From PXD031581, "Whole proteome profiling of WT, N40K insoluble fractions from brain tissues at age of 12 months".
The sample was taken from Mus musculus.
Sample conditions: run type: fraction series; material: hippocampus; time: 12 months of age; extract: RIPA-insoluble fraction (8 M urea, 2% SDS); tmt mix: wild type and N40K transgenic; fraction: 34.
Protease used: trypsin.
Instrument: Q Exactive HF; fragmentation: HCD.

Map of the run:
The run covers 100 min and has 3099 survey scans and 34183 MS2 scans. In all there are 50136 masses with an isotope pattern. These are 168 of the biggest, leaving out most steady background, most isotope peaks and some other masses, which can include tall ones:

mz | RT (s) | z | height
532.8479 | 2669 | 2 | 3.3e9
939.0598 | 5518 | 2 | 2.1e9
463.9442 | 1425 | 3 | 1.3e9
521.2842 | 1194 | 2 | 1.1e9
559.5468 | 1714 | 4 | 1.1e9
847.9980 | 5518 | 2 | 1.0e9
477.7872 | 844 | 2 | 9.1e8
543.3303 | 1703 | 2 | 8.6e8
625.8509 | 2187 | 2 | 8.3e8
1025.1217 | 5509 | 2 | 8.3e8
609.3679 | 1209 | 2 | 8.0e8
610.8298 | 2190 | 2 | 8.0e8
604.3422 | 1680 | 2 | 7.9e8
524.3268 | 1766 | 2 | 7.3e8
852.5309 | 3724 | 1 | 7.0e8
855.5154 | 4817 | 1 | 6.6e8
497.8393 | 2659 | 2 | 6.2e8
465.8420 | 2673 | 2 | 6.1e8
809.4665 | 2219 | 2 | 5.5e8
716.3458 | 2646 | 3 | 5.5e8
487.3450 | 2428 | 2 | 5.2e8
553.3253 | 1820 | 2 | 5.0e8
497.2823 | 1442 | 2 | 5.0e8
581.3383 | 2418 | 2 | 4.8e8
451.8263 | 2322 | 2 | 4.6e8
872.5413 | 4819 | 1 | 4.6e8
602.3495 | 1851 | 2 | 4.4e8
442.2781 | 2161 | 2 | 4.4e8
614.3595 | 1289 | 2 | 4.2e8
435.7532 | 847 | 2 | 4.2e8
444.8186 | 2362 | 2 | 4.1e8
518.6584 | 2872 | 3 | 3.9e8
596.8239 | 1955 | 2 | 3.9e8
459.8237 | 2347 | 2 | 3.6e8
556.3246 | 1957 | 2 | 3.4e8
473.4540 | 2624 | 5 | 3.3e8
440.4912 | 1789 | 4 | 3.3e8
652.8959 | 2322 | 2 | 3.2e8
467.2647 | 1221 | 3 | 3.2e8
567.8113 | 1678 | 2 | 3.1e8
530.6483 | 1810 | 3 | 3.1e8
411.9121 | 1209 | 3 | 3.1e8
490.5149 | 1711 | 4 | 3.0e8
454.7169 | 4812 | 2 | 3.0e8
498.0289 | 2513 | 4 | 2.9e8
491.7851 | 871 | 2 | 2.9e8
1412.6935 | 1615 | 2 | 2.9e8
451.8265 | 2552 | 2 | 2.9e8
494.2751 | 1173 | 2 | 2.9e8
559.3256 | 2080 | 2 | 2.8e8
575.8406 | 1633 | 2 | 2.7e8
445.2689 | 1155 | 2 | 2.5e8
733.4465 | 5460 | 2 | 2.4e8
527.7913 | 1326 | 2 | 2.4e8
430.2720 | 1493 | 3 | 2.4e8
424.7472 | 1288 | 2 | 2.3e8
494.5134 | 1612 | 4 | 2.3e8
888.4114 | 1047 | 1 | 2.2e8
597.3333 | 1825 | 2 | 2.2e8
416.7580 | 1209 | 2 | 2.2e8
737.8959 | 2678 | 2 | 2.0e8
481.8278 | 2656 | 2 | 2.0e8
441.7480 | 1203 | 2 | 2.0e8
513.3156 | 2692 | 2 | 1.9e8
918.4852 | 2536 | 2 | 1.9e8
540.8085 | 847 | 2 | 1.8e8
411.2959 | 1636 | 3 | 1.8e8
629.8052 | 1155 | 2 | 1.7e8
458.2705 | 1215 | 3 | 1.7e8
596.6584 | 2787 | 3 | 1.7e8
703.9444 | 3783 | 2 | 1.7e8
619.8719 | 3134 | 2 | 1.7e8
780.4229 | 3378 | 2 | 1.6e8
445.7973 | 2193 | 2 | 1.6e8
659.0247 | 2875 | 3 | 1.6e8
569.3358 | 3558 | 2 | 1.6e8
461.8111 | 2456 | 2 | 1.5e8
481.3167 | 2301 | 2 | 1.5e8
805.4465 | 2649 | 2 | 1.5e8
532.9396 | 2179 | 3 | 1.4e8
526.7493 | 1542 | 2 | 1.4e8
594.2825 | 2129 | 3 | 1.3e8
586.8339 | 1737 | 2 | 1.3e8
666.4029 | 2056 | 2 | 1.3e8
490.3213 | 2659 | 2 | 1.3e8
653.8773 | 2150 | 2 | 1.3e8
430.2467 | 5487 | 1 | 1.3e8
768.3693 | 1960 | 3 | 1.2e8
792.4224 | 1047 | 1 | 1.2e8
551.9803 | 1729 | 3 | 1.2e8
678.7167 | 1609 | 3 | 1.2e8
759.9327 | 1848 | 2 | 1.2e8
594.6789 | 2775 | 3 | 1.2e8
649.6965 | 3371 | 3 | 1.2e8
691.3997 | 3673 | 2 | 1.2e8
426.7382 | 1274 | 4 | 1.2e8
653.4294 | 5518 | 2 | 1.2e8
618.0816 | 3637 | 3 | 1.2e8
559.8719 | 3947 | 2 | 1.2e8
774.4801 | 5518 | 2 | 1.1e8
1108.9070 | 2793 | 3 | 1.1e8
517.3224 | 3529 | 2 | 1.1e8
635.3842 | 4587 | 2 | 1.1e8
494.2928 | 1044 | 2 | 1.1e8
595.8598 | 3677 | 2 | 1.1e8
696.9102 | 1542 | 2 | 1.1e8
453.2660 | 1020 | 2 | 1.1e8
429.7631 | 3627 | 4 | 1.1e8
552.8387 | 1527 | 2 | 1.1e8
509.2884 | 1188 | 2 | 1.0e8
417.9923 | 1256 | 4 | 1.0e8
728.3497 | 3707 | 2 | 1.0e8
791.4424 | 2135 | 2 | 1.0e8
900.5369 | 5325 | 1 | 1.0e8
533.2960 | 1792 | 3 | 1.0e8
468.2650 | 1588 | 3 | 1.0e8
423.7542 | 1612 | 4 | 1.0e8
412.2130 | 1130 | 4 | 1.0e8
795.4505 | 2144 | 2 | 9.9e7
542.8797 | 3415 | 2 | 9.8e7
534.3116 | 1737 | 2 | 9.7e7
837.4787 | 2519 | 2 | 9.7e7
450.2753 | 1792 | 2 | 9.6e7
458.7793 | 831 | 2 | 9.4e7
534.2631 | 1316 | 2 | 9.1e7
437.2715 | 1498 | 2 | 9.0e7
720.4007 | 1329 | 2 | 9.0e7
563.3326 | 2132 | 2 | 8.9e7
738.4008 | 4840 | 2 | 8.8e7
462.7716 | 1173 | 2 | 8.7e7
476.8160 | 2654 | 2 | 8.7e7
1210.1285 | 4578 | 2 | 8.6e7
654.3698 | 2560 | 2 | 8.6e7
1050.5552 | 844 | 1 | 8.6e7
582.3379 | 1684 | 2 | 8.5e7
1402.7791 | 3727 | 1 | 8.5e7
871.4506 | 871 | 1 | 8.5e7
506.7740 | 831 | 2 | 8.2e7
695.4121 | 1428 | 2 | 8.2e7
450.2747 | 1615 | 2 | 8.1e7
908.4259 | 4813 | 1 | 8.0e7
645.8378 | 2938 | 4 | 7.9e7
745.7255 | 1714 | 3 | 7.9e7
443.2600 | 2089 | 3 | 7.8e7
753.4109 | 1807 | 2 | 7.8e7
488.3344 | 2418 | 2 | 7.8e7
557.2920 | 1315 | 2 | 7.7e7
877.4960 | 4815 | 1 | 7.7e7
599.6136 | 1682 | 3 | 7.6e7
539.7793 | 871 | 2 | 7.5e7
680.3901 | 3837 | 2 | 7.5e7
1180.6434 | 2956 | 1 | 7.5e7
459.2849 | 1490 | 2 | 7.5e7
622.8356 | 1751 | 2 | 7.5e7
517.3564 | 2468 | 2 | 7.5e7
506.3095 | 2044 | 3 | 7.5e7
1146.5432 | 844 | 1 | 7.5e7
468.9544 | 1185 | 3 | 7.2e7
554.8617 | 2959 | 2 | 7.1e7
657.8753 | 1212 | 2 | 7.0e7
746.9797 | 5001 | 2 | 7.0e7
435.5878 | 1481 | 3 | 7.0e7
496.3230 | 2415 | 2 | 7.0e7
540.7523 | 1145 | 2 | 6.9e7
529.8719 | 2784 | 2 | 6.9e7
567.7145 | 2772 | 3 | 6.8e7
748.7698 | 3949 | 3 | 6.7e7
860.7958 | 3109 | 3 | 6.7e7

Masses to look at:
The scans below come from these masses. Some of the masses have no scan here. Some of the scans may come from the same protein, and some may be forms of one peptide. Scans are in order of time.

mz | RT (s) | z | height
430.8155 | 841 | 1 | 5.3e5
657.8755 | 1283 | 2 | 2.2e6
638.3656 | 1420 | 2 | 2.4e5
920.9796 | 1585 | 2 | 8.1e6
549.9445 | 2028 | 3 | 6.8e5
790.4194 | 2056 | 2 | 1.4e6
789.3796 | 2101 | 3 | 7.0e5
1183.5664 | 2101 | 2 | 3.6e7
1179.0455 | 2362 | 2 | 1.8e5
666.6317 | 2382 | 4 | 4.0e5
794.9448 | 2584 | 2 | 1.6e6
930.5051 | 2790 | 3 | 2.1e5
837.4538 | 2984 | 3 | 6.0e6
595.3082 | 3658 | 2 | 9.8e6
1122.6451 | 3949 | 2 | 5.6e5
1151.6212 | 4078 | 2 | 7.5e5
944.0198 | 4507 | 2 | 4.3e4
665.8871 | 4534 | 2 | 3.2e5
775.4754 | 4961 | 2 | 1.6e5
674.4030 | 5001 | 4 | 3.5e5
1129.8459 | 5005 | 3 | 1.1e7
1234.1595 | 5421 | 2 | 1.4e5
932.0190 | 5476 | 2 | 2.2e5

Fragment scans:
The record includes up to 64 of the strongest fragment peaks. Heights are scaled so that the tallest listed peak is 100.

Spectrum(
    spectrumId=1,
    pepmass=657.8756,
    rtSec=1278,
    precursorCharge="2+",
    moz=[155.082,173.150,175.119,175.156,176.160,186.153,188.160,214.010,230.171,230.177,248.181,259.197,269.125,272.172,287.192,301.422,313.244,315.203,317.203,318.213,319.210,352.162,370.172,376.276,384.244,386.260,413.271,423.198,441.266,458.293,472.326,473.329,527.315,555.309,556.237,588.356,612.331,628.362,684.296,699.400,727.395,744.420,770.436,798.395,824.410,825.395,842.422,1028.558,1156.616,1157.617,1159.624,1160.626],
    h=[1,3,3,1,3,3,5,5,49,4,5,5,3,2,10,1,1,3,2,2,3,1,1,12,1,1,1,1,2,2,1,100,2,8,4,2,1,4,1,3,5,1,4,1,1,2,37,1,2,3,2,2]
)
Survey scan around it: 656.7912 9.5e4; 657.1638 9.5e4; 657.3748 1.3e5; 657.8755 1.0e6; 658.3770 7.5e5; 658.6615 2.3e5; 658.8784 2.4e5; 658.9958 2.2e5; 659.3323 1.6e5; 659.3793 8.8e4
First choice: [TMT6plex]-GPGNTADPK[TMT6plex]
Probability correct: 0.99
Other contenders: none found
From: Serine/threonine-protein phosphatase 4 regulatory subunit 4 (Ppp4r4, Q8C0Y0)
Peak identities: 155.082: int PG; 230.171: whole tag; 259.197: a1; 269.125: int PGN; 287.192: b1; 370.172: int PGNT; 376.276: y1; 384.244: b2; 413.271: a3; 441.266: b3; 473.329: y2; 527.315: a4; 555.309: b4; 556.237: int PGNTAD; 588.356: y3; 699.400: a6; 727.395: b6; 824.410: b7-H2O; 825.395: b7-NH3; 842.422: b7; 1028.558: y8

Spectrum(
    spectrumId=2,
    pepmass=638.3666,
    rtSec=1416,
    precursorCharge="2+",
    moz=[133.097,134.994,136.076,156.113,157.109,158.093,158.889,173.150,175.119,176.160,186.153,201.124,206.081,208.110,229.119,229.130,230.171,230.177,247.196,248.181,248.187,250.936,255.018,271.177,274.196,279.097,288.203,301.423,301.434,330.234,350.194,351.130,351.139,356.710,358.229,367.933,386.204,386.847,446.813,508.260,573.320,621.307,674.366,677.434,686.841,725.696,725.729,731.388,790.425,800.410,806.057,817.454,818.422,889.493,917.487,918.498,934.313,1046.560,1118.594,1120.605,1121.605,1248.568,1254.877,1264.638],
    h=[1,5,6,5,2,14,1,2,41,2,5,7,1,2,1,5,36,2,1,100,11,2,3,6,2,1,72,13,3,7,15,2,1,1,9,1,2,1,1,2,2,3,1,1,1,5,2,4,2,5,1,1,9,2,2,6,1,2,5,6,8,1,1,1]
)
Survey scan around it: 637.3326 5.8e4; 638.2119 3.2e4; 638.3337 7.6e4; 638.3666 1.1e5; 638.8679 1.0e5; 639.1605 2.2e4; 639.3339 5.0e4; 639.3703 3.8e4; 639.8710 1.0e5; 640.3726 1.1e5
First choice: [TMT6plex]-QTNTGSVLAR
Probability correct: 0.99
Other contenders: none found
From: Leucine-rich repeat serine/threonine-protein kinase 2 (Lrrk2, Q5S006)
Peak identities: 157.109: y1-H2O; 158.093: y1-NH3; 175.119: y1; 229.130: y2-NH3; 230.171: whole tag; 330.234: a1; 358.229: b1; 573.320: b3; 674.366: b4; 731.388: b5; 790.425: a6; 800.410: b6-H2O; 817.454: y8; 818.422: b6; 889.493: a7; 917.487: b7; 918.498: y9

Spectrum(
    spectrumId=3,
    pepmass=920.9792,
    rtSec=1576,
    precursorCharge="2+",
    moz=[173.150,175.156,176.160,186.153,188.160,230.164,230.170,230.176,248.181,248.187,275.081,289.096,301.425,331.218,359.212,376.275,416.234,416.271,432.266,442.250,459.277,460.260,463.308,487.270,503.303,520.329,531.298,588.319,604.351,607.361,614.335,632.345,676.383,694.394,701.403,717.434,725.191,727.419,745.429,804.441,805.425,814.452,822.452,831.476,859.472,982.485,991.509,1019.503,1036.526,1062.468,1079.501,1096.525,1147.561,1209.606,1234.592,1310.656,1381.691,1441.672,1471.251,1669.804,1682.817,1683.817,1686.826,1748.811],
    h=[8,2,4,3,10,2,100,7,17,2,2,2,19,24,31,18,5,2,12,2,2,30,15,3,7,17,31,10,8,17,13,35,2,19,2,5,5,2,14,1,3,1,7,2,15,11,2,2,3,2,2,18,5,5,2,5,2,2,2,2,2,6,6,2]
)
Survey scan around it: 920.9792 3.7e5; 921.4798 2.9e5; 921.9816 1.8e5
First choice: [TMT6plex]-ETATLNC[Carbamidomethyl]QSSGSK[TMT6plex]
Probability correct: 0.99
Other contenders: none found
From: Cell adhesion molecule 3 (Cadm3, Q99N28)
Peak identities: 230.170: whole tag; 275.081: int NC[Carbamidomethyl]; 289.096: int C[Carbamidomethyl]Q; 331.218: a1; 359.212: b1; 376.275: y1; 432.266: a2; 442.250: b2-H2O; 460.260: b2; 463.308: y2; 503.303: a3; 520.329: y3; 531.298: b3; 604.351: a4; 607.361: y4; 614.335: b4-H2O; 632.345: b4; 676.383: y5-H2O; 694.394: y5; 717.434: a5; 727.419: b5-H2O; 745.429: b5; 804.441: y6-H2O; 805.425: y6-NH3; 822.452: y6; 831.476: a6; 859.472: b6; 982.485: y7; 991.509: a7; 1019.503: b7; 1079.501: y8-NH3; 1096.525: y8; 1147.561: b8; 1209.606: y9; 1234.592: b9; 1310.656: y10; 1381.691: y11

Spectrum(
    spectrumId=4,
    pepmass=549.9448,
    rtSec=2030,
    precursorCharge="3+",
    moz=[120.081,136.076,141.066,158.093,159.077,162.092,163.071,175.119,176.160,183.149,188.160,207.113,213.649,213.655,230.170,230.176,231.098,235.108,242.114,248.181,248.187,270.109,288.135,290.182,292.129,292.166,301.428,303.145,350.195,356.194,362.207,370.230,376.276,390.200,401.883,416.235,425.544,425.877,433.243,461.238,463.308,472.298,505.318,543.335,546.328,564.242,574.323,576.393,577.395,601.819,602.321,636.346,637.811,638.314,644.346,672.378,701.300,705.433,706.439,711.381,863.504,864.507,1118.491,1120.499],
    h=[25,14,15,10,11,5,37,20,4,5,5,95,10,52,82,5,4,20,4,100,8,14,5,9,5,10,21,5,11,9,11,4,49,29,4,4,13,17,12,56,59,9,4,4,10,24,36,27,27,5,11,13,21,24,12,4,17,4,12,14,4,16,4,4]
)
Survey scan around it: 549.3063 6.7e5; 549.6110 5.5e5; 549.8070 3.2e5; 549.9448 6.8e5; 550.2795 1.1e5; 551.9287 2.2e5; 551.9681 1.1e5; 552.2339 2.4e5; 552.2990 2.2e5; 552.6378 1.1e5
First choice: [TMT6plex]-C[Carbamidomethyl]AIHYREDPLSG as its M+1 isotope
Probability correct: 0.99
Other contenders: none found
From: HECT domain E3 ubiquitin protein ligase 4 (Hectd4, E9Q2E4)
Peak identities: 136.076: immonium Y; 163.071: y2; 230.170: whole tag; 356.194: b4²⁺; 362.207: a1; 390.200: b1; 433.243: a2; 461.238: b2; 546.328: a3; 564.242: int YRED; 574.323: b3; 637.811: b8²⁺; 638.314: b8²⁺ isotope; 711.381: b4

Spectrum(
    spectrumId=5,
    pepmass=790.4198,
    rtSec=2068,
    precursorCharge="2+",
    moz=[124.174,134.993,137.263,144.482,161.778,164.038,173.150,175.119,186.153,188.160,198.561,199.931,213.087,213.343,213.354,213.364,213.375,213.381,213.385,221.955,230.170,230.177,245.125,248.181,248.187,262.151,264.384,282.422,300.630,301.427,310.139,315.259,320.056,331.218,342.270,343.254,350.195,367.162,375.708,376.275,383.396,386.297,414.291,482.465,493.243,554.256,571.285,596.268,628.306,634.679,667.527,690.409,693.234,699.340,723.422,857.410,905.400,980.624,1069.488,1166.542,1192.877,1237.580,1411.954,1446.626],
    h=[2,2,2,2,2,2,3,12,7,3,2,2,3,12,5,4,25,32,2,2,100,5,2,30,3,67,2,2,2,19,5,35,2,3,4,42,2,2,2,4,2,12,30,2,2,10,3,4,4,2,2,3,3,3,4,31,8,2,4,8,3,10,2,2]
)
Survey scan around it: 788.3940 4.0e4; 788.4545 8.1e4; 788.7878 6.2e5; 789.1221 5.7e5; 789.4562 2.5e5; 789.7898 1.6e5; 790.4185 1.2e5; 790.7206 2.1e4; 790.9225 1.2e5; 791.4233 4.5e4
First choice: [TMT6plex]-IAPPDGTAGPPDSR
Probability correct: 0.99
Other contenders: none found
From: HECT domain E3 ubiquitin protein ligase 4 (Hectd4, E9Q2E4)
Peak identities: 175.119: y1; 213.087: int PD; 230.170: whole tag; 245.125: y2-NH3; 262.151: y2; 310.139: int PPD; 315.259: a1; 343.254: b1; 367.162: int PPDG; 386.297: a2; 414.291: b2; 554.256: y5-NH3; 571.285: y5; 628.306: y6; 699.340: y7; 723.422: b5; 857.410: y9; 1069.488: y11; 1166.542: y12; 1237.580: y13

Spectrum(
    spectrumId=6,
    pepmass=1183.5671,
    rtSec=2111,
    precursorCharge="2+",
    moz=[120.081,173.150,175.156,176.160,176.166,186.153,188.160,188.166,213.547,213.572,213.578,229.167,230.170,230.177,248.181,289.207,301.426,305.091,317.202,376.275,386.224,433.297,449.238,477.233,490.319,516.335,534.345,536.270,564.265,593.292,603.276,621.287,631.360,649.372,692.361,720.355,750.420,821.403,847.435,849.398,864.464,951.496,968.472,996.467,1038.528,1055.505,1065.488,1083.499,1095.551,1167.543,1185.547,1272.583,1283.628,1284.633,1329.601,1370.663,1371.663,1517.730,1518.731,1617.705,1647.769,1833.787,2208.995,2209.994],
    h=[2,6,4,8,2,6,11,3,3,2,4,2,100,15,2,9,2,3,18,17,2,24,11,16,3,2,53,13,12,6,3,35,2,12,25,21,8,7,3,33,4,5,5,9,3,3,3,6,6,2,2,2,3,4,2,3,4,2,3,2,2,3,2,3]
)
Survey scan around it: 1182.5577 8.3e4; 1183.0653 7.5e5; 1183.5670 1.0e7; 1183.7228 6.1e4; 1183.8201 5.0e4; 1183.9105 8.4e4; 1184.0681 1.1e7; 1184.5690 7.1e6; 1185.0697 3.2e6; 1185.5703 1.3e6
First choice: [TMT6plex]-SC[Carbamidomethyl]SGVEFSTSGSSNTDTGK[TMT6plex]
Probability correct: 0.99
Other contenders: none found
From: Non-selective voltage-gated ion channel VDAC2 (Vdac2, Q60930)
Peak identities: 120.081: immonium F; 230.170: whole tag; 289.207: a1; 305.091: int C[Carbamidomethyl]SG; 317.202: b1; 376.275: y1; 433.297: y2; 449.238: a2; 477.233: b2; 516.335: y3-H2O; 534.345: y3; 536.270: a3; 564.265: b3; 593.292: a4; 603.276: b4-H2O; 621.287: b4; 631.360: y4-H2O; 649.372: y4; 692.361: a5; 720.355: b5; 750.420: y5; 821.403: a6; 847.435: y6-NH3; 849.398: b6; 864.464: y6; 951.496: y7; 968.472: a7; 996.467: b7; 1038.528: y8; 1055.505: a8; 1065.488: b8-H2O; 1083.499: b8; 1095.551: y9; 1283.628: y11; 1284.633: y11 isotope; 1370.663: y12; 1371.663: y12 isotope; 1517.730: y13; 1518.731: y13 isotope

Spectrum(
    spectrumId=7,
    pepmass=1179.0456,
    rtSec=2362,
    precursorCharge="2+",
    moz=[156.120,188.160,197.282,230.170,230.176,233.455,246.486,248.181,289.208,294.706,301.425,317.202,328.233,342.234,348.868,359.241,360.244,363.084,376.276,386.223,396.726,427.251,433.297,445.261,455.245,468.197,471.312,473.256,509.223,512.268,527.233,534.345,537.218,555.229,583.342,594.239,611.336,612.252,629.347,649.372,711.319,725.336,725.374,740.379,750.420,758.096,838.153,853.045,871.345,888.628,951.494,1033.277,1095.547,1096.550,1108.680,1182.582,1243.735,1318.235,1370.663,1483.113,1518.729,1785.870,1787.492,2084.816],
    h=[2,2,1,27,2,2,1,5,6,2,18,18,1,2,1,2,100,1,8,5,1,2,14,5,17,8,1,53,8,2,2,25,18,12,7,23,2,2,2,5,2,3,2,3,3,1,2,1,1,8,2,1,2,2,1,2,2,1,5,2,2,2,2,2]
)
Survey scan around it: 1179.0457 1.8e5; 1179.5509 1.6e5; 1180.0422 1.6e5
Relative to scan 6, the neutral mass is about 9.04 Da lighter. Recurring here: scan 6's y1, y2, y3, y4, y5, y7, y9 and y12. Moved by the same mass: that scan's b2 to 468.197, b3 to 555.229, b4 to 612.252, b5 to 711.319.
First choice: [TMT6plex]-SC[Trioxidation]SGVEFSTSGSSNTDTGK[TMT6plex]
Probability correct: 0.90
Other contenders: none found
From: Non-selective voltage-gated ion channel VDAC2 (Vdac2, Q60930)
Peak identities: 230.170: whole tag; 289.208: a1; 317.202: b1; 376.276: y1; 433.297: y2; 468.197: b2; 527.233: a3; 534.345: y3; 537.218: b3-H2O; 555.229: b3; 594.239: b4-H2O; 612.252: b4; 649.372: y4; 711.319: b5; 750.420: y5; 951.494: y7; 1095.547: y9; 1096.550: y9 isotope; 1182.582: y10; 1370.663: y12

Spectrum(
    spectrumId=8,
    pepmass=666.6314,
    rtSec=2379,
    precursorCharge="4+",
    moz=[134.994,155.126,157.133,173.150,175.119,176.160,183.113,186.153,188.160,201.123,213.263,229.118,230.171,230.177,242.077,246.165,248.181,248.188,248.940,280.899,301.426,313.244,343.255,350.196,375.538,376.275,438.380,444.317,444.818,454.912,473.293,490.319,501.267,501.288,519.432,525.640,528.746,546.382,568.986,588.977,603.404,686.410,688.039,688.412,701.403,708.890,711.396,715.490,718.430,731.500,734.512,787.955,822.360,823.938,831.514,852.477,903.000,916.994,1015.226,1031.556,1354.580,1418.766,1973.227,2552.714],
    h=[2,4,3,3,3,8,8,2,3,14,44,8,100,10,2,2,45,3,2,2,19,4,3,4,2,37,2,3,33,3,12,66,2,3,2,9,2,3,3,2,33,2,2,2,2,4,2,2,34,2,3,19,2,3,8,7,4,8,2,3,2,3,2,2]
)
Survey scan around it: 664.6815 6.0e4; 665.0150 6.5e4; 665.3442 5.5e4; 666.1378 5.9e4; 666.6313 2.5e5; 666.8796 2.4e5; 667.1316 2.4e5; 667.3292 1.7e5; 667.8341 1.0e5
First choice: [TMT6plex]-QK[TMT6plex]K[TMT6plex]EEEDEELDLNK[TMT6plex]
Probability correct: 0.99
Other contenders: none found
From: Wings apart-like protein homolog (Wapl, Q65Z40)
Peak identities: 230.171: whole tag; 376.275: y1; 473.293: y2-NH3; 490.319: y2; 525.640: b7³⁺; 603.404: y3; 701.403: y4-NH3; 715.490: b2; 718.430: y4; 787.955: b7²⁺; 831.514: y5; 852.477: b8²⁺; 916.994: b9²⁺

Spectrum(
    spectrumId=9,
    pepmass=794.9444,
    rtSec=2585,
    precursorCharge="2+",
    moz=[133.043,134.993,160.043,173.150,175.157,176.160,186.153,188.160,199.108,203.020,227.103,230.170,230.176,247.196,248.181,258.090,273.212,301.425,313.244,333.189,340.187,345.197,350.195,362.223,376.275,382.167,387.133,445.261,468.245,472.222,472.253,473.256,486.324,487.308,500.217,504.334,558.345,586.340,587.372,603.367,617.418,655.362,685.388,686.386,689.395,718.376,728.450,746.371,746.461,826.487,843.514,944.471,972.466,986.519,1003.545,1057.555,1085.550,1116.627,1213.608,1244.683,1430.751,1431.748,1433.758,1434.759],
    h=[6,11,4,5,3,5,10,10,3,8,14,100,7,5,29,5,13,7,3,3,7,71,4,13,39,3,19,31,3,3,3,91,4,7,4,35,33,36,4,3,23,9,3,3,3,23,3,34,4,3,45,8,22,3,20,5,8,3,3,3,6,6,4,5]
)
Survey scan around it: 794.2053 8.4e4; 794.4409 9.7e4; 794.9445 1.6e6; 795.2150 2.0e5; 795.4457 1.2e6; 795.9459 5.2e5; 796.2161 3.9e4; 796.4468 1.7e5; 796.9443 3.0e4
First choice: [TMT6plex]-DQIC[Carbamidomethyl]PEIQK[TMT6plex]
Probability correct: 0.99
Other contenders: none found
From: HECT domain E3 ubiquitin protein ligase 4 (Hectd4, E9Q2E4)
Peak identities: 133.043: immonium C(cam); 199.108: int PE-CO; 227.103: int PE; 230.170: whole tag; 258.090: int C[Carbamidomethyl]P; 340.187: int PEI; 345.197: b1; 376.275: y1; 387.133: int C[Carbamidomethyl]PE; 445.261: a2; 468.245: int PEIQ; 473.256: b2; 486.324: y2-H2O; 487.308: y2-NH3; 500.217: int IC[Carbamidomethyl]PE; 504.334: y2; 558.345: a3; 586.340: b3; 617.418: y3; 718.376: a4; 728.450: y4-H2O; 746.371: b4; 746.461: y4; 826.487: y5-NH3; 843.514: y5; 944.471: a6; 972.466: b6; 986.519: y6-NH3; 1003.545: y6; 1057.555: a7; 1085.550: b7; 1116.627: y7; 1213.608: b8; 1244.683: y8

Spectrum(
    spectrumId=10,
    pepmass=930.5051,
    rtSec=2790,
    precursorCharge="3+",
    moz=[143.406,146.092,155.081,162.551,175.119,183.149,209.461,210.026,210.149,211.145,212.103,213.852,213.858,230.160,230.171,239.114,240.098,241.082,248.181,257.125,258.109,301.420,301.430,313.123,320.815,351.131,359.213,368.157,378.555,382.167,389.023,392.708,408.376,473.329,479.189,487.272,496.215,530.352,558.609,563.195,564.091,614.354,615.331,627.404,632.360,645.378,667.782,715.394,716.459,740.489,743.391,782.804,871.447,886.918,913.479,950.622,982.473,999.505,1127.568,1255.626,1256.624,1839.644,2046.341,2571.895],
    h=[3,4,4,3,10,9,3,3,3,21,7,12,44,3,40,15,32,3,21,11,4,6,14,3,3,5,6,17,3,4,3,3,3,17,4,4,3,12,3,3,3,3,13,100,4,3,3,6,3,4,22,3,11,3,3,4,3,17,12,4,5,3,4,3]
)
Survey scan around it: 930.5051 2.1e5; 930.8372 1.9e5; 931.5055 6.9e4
First choice: [TMT6plex]-EQQQQQQQQQQEAPLIPGPK[TMT6plex]
Probability correct: 0.99
Other contenders: none found
From: PR domain zinc finger protein 8 (Prdm8, Q8BZ97)
Peak identities: 230.171: whole tag; 359.213: b1; 473.329: y2; 487.272: b2; 530.352: y3; 615.331: b3; 627.404: y4; 715.394: a4; 740.489: y5; 743.391: b4; 871.447: b5; 950.622: y7; 982.473: b6-NH3; 999.505: b6; 1127.568: b7; 1255.626: b8; 1256.624: b8 isotope

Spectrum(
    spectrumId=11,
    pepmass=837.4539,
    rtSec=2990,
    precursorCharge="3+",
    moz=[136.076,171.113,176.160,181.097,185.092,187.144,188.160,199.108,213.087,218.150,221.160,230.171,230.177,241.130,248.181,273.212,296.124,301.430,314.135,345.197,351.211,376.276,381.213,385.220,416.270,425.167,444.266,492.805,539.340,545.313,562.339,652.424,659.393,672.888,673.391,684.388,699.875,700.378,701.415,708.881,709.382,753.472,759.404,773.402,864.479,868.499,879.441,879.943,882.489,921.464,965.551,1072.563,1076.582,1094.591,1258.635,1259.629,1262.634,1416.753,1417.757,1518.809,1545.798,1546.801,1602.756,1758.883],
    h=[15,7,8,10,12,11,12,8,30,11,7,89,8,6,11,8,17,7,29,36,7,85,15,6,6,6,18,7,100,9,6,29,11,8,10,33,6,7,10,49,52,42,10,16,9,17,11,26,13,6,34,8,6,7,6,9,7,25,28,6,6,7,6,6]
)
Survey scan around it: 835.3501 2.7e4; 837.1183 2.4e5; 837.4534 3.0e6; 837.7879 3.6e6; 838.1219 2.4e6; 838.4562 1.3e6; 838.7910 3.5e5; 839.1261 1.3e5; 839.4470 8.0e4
First choice: [TMT6plex]-DVTRPTITTSDEPDTLYK[TMT6plex]
Probability correct: 0.99
Other contenders: none found
From: Small ribosomal subunit protein uS10m (Mrps10, Q80ZK0)
Peak identities: 136.076: immonium Y; 171.113: int PT-CO; 181.097: int PT-H2O; 185.092: int PD-CO; 199.108: int PT; 213.087: int PD; 230.171: whole tag; 296.124: int PDT-H2O; 314.135: int PDT; 345.197: b1; 351.211: b4²⁺; 376.276: y1; 416.270: a2; 444.266: b2; 539.340: y2; 545.313: b3; 652.424: y3; 684.388: b4-NH3; 699.875: b11-H2O²⁺; 700.378: b11-H2O²⁺ isotope; 701.415: b4; 708.881: b11²⁺; 709.382: b11²⁺ isotope; 753.472: y4; 773.402: b12²⁺; 868.499: y5; 879.441: b14²⁺; 882.489: b6-NH3; 965.551: y6; 1076.582: y7-H2O; 1094.591: y7; 1416.753: b11; 1417.757: b11 isotope; 1545.798: b12; 1546.801: b12 isotope

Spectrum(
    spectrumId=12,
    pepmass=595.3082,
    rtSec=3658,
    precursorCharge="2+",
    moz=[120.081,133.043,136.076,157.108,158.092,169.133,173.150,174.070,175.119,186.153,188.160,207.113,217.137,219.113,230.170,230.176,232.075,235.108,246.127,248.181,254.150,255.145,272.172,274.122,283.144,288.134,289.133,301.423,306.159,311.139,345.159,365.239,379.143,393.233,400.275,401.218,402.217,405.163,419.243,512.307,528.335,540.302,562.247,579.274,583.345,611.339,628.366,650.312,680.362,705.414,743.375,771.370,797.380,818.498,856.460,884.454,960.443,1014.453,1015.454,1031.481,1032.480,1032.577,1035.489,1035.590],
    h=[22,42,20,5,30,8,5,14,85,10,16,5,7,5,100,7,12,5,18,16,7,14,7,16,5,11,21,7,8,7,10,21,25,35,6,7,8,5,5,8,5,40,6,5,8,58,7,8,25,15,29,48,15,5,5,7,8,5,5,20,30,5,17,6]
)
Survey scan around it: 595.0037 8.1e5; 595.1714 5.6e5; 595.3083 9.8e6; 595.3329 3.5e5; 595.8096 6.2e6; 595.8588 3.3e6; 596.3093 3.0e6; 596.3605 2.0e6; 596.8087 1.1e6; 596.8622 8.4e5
First choice: [TMT6plex]-YFAC[Carbamidomethyl]LMR
Probability correct: 0.99
Other contenders: none found
From: NADH dehydrogenase [ubiquinone] 1 beta subcomplex subunit 9 (Ndufb9, Q9CQJ8)
Peak identities: 120.081: immonium F; 133.043: immonium C(cam); 136.076: immonium Y; 157.108: y1-H2O; 158.092: y1-NH3; 175.119: y1; 219.113: int FA; 230.170: whole tag; 232.075: int AC[Carbamidomethyl]; 246.127: int C[Carbamidomethyl]L-CO; 274.122: int C[Carbamidomethyl]L; 289.133: y2-NH3; 306.159: y2; 345.159: int AC[Carbamidomethyl]L; 365.239: a1; 379.143: int FAC[Carbamidomethyl]; 393.233: b1; 402.217: y3-NH3; 405.163: int C[Carbamidomethyl]LM; 419.243: y3; 512.307: a2; 540.302: b2; 562.247: y4-NH3; 579.274: y4; 583.345: a3; 611.339: b3; 650.312: y5; 743.375: a4; 771.370: b4; 797.380: y6; 856.460: a5; 884.454: b5

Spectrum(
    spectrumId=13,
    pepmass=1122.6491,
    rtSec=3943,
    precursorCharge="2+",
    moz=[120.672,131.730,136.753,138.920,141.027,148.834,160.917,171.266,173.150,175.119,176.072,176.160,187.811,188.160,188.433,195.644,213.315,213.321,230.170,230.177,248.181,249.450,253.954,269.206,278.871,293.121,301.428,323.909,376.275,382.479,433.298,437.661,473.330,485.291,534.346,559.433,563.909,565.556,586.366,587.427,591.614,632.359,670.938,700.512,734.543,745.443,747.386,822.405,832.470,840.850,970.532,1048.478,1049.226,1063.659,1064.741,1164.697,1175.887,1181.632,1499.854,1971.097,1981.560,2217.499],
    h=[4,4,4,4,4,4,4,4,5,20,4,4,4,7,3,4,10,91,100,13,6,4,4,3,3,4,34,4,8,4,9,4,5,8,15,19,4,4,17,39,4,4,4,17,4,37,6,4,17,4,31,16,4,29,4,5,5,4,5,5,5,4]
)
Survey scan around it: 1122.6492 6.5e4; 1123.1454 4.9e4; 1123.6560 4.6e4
First choice: [TMT6plex]-K[TMT6plex]LTFDTTFSPNTGK[TMT6plex]
Probability correct: 0.99
Other contenders: none found
From: Non-selective voltage-gated ion channel VDAC2 (Vdac2, Q60930)
Peak identities: 230.170: whole tag; 376.275: y1; 433.298: y2; 534.346: y3; 559.433: a1; 587.427: b1; 700.512: b2; 745.443: y5; 832.470: y6; 1063.659: b5; 1164.697: b6; 1181.632: y9; 1499.854: b9

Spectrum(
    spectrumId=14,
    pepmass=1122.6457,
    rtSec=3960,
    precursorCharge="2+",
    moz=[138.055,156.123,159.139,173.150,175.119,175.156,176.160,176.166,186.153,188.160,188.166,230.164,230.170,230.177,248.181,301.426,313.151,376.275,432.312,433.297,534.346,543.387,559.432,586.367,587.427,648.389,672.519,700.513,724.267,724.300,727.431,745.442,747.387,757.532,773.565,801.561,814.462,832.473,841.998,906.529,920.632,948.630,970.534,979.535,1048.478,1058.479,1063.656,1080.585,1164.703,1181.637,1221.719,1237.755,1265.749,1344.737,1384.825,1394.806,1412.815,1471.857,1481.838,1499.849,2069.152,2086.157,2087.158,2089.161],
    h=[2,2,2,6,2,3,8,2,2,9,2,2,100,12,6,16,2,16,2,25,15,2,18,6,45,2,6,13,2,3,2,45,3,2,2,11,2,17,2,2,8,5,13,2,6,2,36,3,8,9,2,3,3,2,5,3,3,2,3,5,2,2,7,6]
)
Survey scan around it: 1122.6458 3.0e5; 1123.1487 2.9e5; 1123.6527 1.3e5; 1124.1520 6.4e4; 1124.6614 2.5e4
Same precursor as scan 13 and at about the same time. The peaks in common include that scan's b6, b9, y1, y2, y3, y5, y6 and y9.
First choice: [TMT6plex]-K[TMT6plex]LTFDTTFSPNTGK[TMT6plex]
Probability correct: 0.99
Other contenders: none found
From: Non-selective voltage-gated ion channel VDAC2 (Vdac2, Q60930)
Peak identities: 230.170: whole tag; 313.151: int PNT; 376.275: y1; 433.297: y2; 534.346: y3; 559.432: a1; 587.427: b1; 648.389: y4; 672.519: a2; 700.513: b2; 727.431: y5-H2O; 745.442: y5; 773.565: a3; 801.561: b3; 814.462: y6-H2O; 832.473: y6; 920.632: a4; 948.630: b4; 979.535: y7; 1063.656: b5; 1080.585: y8; 1164.703: b6; 1181.637: y9; 1237.755: a7; 1265.749: b7; 1384.825: a8; 1394.806: b8-H2O; 1412.815: b8; 1471.857: a9; 1481.838: b9-H2O; 1499.849: b9

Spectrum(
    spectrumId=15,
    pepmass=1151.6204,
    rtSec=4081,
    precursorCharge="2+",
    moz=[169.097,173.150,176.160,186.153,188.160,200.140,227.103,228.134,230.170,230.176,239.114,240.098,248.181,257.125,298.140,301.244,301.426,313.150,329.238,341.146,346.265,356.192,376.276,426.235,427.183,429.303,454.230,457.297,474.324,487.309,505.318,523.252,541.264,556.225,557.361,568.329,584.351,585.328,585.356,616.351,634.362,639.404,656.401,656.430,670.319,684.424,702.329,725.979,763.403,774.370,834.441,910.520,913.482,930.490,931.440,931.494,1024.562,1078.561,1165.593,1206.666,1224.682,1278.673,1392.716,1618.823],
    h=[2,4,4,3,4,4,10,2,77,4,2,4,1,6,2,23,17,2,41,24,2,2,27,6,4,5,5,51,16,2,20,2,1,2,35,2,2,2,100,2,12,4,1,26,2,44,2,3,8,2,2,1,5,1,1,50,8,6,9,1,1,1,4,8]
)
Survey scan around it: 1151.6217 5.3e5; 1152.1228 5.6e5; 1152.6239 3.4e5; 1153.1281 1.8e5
First choice: [TMT6plex]-VQQVPENISFPAEEEK[TMT6plex]
Probability correct: 0.99
Other contenders: none found
From: Isoleucine--tRNA ligase, cytoplasmic (Iars1, Q8BU30)
Peak identities: 169.097: int PA; 200.140: int QV-CO; 227.103: int PE; 228.134: int QV; 230.170: whole tag; 257.125: int QQ; 298.140: int PAE; 301.244: a1; 329.238: b1; 341.146: int PEN; 356.192: int QQV; 376.276: y1; 427.183: int PAEE; 429.303: a2; 454.230: int QVPE; 457.297: b2; 487.309: y2-H2O; 505.318: y2; 541.264: int PENIS; 556.225: int PAEEE; 557.361: a3; 568.329: b3-NH3; 585.356: b3; 616.351: y3-H2O; 634.362: y3; 656.430: a4; 684.424: b4; 763.403: y4; 834.441: y5; 910.520: b6; 913.482: y6-H2O; 931.494: y6; 1024.562: b7; 1078.561: y7; 1165.593: y8; 1206.666: b9-H2O; 1224.682: b9; 1278.673: y9; 1392.716: y10; 1618.823: y12

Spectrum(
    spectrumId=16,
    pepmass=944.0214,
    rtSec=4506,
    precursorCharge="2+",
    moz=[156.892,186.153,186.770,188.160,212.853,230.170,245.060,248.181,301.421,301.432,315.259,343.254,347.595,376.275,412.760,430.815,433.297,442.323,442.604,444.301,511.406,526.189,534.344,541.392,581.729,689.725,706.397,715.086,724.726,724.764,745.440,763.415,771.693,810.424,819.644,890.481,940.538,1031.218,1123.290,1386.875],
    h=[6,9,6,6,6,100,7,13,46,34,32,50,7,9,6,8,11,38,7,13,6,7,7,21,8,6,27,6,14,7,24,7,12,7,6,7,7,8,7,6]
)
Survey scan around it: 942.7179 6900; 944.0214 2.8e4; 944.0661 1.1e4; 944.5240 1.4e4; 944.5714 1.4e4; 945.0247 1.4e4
Relative to scan 14, the neutral mass is about 357.25 Da lighter. Shared peaks include scan 14's y1, y2, y3 and y5. Shifted by that mass: scan 14's b3 to 444.301 (b2 here), b5 to 706.397 (b4 here).
First choice: [TMT6plex]-LTFDTTFSPNTGK[TMT6plex]
Probability correct: 0.99
Other contenders: none found
From: Non-selective voltage-gated ion channel VDAC2 (Vdac2, Q60930)
Peak identities: 230.170: whole tag; 315.259: a1; 343.254: b1; 376.275: y1; 433.297: y2; 444.301: b2; 534.344: y3; 706.397: b4; 745.440: y5; 890.481: b6-H2O

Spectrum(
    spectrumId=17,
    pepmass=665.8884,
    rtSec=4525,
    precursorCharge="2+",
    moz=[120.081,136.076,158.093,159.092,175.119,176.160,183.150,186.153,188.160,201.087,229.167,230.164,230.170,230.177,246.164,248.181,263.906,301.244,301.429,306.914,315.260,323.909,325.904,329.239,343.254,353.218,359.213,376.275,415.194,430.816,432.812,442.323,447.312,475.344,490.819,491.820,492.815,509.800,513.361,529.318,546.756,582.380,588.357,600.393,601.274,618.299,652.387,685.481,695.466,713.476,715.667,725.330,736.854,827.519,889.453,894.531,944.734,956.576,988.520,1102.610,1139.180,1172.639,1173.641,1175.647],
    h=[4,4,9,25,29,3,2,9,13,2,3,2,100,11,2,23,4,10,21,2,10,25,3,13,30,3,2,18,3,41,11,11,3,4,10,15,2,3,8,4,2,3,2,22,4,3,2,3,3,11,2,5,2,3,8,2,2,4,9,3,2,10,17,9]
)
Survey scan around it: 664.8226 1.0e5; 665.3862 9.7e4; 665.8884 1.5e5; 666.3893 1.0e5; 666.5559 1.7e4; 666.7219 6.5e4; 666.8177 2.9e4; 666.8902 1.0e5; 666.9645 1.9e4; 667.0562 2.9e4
First choice: [TMT6plex]-LVASLWGAER
Probability correct: 0.99
Other contenders: none found
From: Wings apart-like protein homolog (Wapl, Q65Z40)
Peak identities: 158.093: y1-NH3; 159.092: immonium W; 175.119: y1; 230.170: whole tag; 315.260: a1; 343.254: b1; 415.194: y4-NH3; 442.323: b2; 513.361: b3; 582.380: b4-H2O; 600.393: b4; 601.274: y5-NH3; 618.299: y5; 685.481: a5; 695.466: b5-H2O; 713.476: b5; 889.453: y8; 956.576: b7; 988.520: y9

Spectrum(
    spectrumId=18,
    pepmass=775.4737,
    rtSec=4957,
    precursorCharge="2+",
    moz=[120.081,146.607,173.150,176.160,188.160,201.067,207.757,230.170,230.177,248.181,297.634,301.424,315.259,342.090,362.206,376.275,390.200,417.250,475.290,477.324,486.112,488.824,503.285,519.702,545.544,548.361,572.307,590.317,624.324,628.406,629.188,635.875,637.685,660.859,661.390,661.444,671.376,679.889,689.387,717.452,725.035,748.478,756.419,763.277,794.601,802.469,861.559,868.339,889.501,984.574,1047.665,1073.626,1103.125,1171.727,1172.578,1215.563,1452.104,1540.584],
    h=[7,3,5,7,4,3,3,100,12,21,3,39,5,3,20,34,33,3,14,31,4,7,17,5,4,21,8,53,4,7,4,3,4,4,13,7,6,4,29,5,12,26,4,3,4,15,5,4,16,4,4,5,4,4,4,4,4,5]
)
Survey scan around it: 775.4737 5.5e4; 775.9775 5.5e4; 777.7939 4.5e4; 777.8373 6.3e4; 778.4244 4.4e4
First choice: [TMT6plex]-C[Carbamidomethyl]LSVISLATK[TMT6plex]
Probability correct: 0.99
Other contenders: none found
From: Wings apart-like protein homolog (Wapl, Q65Z40)
Peak identities: 230.170: whole tag; 362.206: a1; 376.275: y1; 390.200: b1; 475.290: a2; 477.324: y2; 503.285: b2; 548.361: y3; 572.307: b3-H2O; 590.317: b3; 661.390: a4; 661.444: y4; 671.376: b4-H2O; 689.387: b4; 748.478: y5; 802.469: b5; 861.559: y6; 889.501: b6; 984.574: b7-H2O; 1047.665: y8; 1073.626: b8

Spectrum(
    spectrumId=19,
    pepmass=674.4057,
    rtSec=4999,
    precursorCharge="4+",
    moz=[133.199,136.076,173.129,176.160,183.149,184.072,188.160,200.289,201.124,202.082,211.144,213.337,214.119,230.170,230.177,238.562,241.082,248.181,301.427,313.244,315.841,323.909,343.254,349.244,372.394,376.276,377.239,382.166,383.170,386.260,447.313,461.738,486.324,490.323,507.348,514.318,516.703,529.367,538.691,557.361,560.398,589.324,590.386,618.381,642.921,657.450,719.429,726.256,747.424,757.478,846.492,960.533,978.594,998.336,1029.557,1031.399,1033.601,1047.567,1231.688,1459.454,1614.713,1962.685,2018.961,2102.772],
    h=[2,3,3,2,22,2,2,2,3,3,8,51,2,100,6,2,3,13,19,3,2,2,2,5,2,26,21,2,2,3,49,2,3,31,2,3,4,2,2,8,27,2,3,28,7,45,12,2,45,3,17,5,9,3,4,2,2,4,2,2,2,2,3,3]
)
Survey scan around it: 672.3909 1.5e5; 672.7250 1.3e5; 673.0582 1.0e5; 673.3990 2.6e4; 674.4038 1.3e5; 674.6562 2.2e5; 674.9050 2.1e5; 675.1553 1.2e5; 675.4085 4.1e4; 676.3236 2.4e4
First choice: [TMT6plex]-FLQEVNSLAQK[TMT6plex]PSHPLAK[TMT6plex]
Probability correct: 0.99
Other contenders: none found
From: HECT domain E3 ubiquitin protein ligase 4 (Hectd4, E9Q2E4)
Peak identities: 173.129: int SL-CO; 183.149: int PL-CO; 184.072: int NS-H2O; 201.124: int SL; 202.082: int NS; 211.144: int PL; 214.119: int VN; 230.170: whole tag; 349.244: a1; 376.276: y1; 377.239: b1; 447.313: y2; 486.324: int QK[TMT6plex]; 490.323: b2; 557.361: int AQK[TMT6plex]; 560.398: y3; 590.386: a3; 618.381: b3; 657.450: y4; 719.429: a4; 747.424: b4; 846.492: b5; 960.533: b6; 978.594: y7; 1029.557: b7-H2O; 1047.567: b7; 1231.688: b9

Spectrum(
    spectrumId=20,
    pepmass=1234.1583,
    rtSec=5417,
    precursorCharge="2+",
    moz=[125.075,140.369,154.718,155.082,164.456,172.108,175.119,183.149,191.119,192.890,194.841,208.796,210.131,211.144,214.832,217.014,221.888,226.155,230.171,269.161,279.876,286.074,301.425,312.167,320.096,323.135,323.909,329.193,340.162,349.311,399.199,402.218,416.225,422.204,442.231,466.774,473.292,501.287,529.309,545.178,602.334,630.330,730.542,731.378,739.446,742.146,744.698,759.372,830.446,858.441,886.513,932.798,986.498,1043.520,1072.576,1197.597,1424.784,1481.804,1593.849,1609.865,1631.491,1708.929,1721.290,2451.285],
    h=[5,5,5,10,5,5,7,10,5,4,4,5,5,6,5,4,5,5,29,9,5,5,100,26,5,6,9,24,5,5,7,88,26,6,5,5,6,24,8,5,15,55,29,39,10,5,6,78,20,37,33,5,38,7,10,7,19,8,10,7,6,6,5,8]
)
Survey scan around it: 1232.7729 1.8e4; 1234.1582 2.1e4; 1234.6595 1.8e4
First choice: [TMT6plex]-GDVEEVQGPGVVGEFPIISPGR
Probability correct: 0.99
Other contenders: none found
From: F-box only protein 3 (Fbxo3, Q9DC63)
Peak identities: 155.082: int GP; 175.119: y1; 183.149: int PI-CO; 211.144: int PI; 230.171: whole tag; 312.167: y3-NH3; 329.193: y3; 340.162: int QGPG; 399.199: y4-NH3; 402.218: b2; 416.225: y4; 473.292: a3; 501.287: b3; 529.309: y5; 602.334: a4; 630.330: b4; 731.378: a5; 739.446: y7; 759.372: b5; 830.446: a6; 858.441: b6; 886.513: y8; 986.498: b7; 1043.520: b8; 1072.576: y10; 1197.597: b10; 1424.784: y14; 1481.804: y15; 1609.865: y16; 1708.929: y17

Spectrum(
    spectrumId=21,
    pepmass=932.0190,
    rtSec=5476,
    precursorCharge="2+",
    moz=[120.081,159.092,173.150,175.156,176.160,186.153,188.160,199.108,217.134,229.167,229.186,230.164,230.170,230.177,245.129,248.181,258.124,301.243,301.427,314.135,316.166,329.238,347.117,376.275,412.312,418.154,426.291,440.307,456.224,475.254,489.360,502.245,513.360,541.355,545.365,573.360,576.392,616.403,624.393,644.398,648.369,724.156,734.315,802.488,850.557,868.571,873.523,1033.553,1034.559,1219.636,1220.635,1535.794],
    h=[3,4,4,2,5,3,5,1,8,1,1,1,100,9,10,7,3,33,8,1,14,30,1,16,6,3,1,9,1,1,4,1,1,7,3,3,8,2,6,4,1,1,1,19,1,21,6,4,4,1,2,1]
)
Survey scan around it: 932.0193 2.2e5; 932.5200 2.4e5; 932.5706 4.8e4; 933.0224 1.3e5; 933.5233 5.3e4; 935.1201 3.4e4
First choice: [TMT6plex]-VPFAWC[Carbamidomethyl]APESLK[TMT6plex]
Probability correct: 0.99
Other contenders: none found
From: Activated CDC42 kinase 1 (Tnk2, O54967)
Peak identities: 120.081: immonium F; 159.092: immonium W; 230.170: whole tag; 301.243: a1; 314.135: int PES; 316.166: int PFA; 329.238: b1; 376.275: y1; 418.154: int AWC[Carbamidomethyl]; 426.291: b2; 489.360: y2; 502.245: int PFAW; 545.365: a3; 573.360: b3; 576.392: y3; 616.403: a4; 644.398: b4; 802.488: y5; 873.523: y6; 1033.553: y7; 1034.559: y7 isotope; 1219.636: y8

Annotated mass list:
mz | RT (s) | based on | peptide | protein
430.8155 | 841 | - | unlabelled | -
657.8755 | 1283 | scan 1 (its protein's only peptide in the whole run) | [TMT6plex]-GPGNTADPK[TMT6plex] | Ppp4r4 (rests on one peptide)
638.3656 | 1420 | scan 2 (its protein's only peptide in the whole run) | [TMT6plex]-QTNTGSVLAR | Lrrk2 (rests on one peptide)
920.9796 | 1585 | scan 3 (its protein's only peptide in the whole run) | [TMT6plex]-ETATLNC[Carbamidomethyl]QSSGSK[TMT6plex] | Cadm3 (rests on one peptide)
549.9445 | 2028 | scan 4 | [TMT6plex]-C[Carbamidomethyl]AIHYREDPLSG as its M+1 isotope | Hectd4
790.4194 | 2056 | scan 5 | [TMT6plex]-IAPPDGTAGPPDSR | Hectd4
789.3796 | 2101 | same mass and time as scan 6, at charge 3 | [TMT6plex]-SC[Carbamidomethyl]SGVEFSTSGSSNTDTGK[TMT6plex] | Vdac2
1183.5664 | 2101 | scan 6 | [TMT6plex]-SC[Carbamidomethyl]SGVEFSTSGSSNTDTGK[TMT6plex] | Vdac2
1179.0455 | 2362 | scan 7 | [TMT6plex]-SC[Trioxidation]SGVEFSTSGSSNTDTGK[TMT6plex] | Vdac2
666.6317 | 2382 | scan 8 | [TMT6plex]-QK[TMT6plex]K[TMT6plex]EEEDEELDLNK[TMT6plex] | Wapl
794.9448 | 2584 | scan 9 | [TMT6plex]-DQIC[Carbamidomethyl]PEIQK[TMT6plex] | Hectd4
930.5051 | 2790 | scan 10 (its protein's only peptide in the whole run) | [TMT6plex]-EQQQQQQQQQQEAPLIPGPK[TMT6plex] | Prdm8 (rests on one peptide)
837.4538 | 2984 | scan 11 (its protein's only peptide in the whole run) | [TMT6plex]-DVTRPTITTSDEPDTLYK[TMT6plex] | Mrps10 (rests on one peptide)
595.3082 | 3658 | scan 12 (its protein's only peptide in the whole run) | [TMT6plex]-YFAC[Carbamidomethyl]LMR | Ndufb9 (rests on one peptide)
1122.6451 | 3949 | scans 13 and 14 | [TMT6plex]-K[TMT6plex]LTFDTTFSPNTGK[TMT6plex] | Vdac2
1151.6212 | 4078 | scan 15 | [TMT6plex]-VQQVPENISFPAEEEK[TMT6plex] | Iars1
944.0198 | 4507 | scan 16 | [TMT6plex]-LTFDTTFSPNTGK[TMT6plex] | Vdac2
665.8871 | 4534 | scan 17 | [TMT6plex]-LVASLWGAER | Wapl
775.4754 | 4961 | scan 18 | [TMT6plex]-C[Carbamidomethyl]LSVISLATK[TMT6plex] | Wapl
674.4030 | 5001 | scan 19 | [TMT6plex]-FLQEVNSLAQK[TMT6plex]PSHPLAK[TMT6plex] | Hectd4
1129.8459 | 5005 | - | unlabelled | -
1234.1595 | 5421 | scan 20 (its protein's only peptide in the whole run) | [TMT6plex]-GDVEEVQGPGVVGEFPIISPGR | Fbxo3 (rests on one peptide)
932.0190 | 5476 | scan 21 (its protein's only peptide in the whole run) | [TMT6plex]-VPFAWC[Carbamidomethyl]APESLK[TMT6plex] | Tnk2 (rests on one peptide)

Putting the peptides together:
- Scans 4, 5, 9 and 19: 4 peptides of HECT domain E3 ubiquitin protein ligase 4 (Hectd4, E9Q2E4). These scans cover residues 762-770, 1450-1467, 4366-4379 and 4407-4418 of its 4418 residues.
- Scans 6, 7, 13, 14 and 16: 3 peptides of Non-selective voltage-gated ion channel VDAC2 (Vdac2, Q60930). These scans cover residues 47-65 and 108-121 of its 295 residues.
- Scans 8, 17 and 18: 3 peptides of Wings apart-like protein homolog (Wapl, Q65Z40). These scans cover residues 684-693, 854-863 and 1104-1117 of its 1200 residues.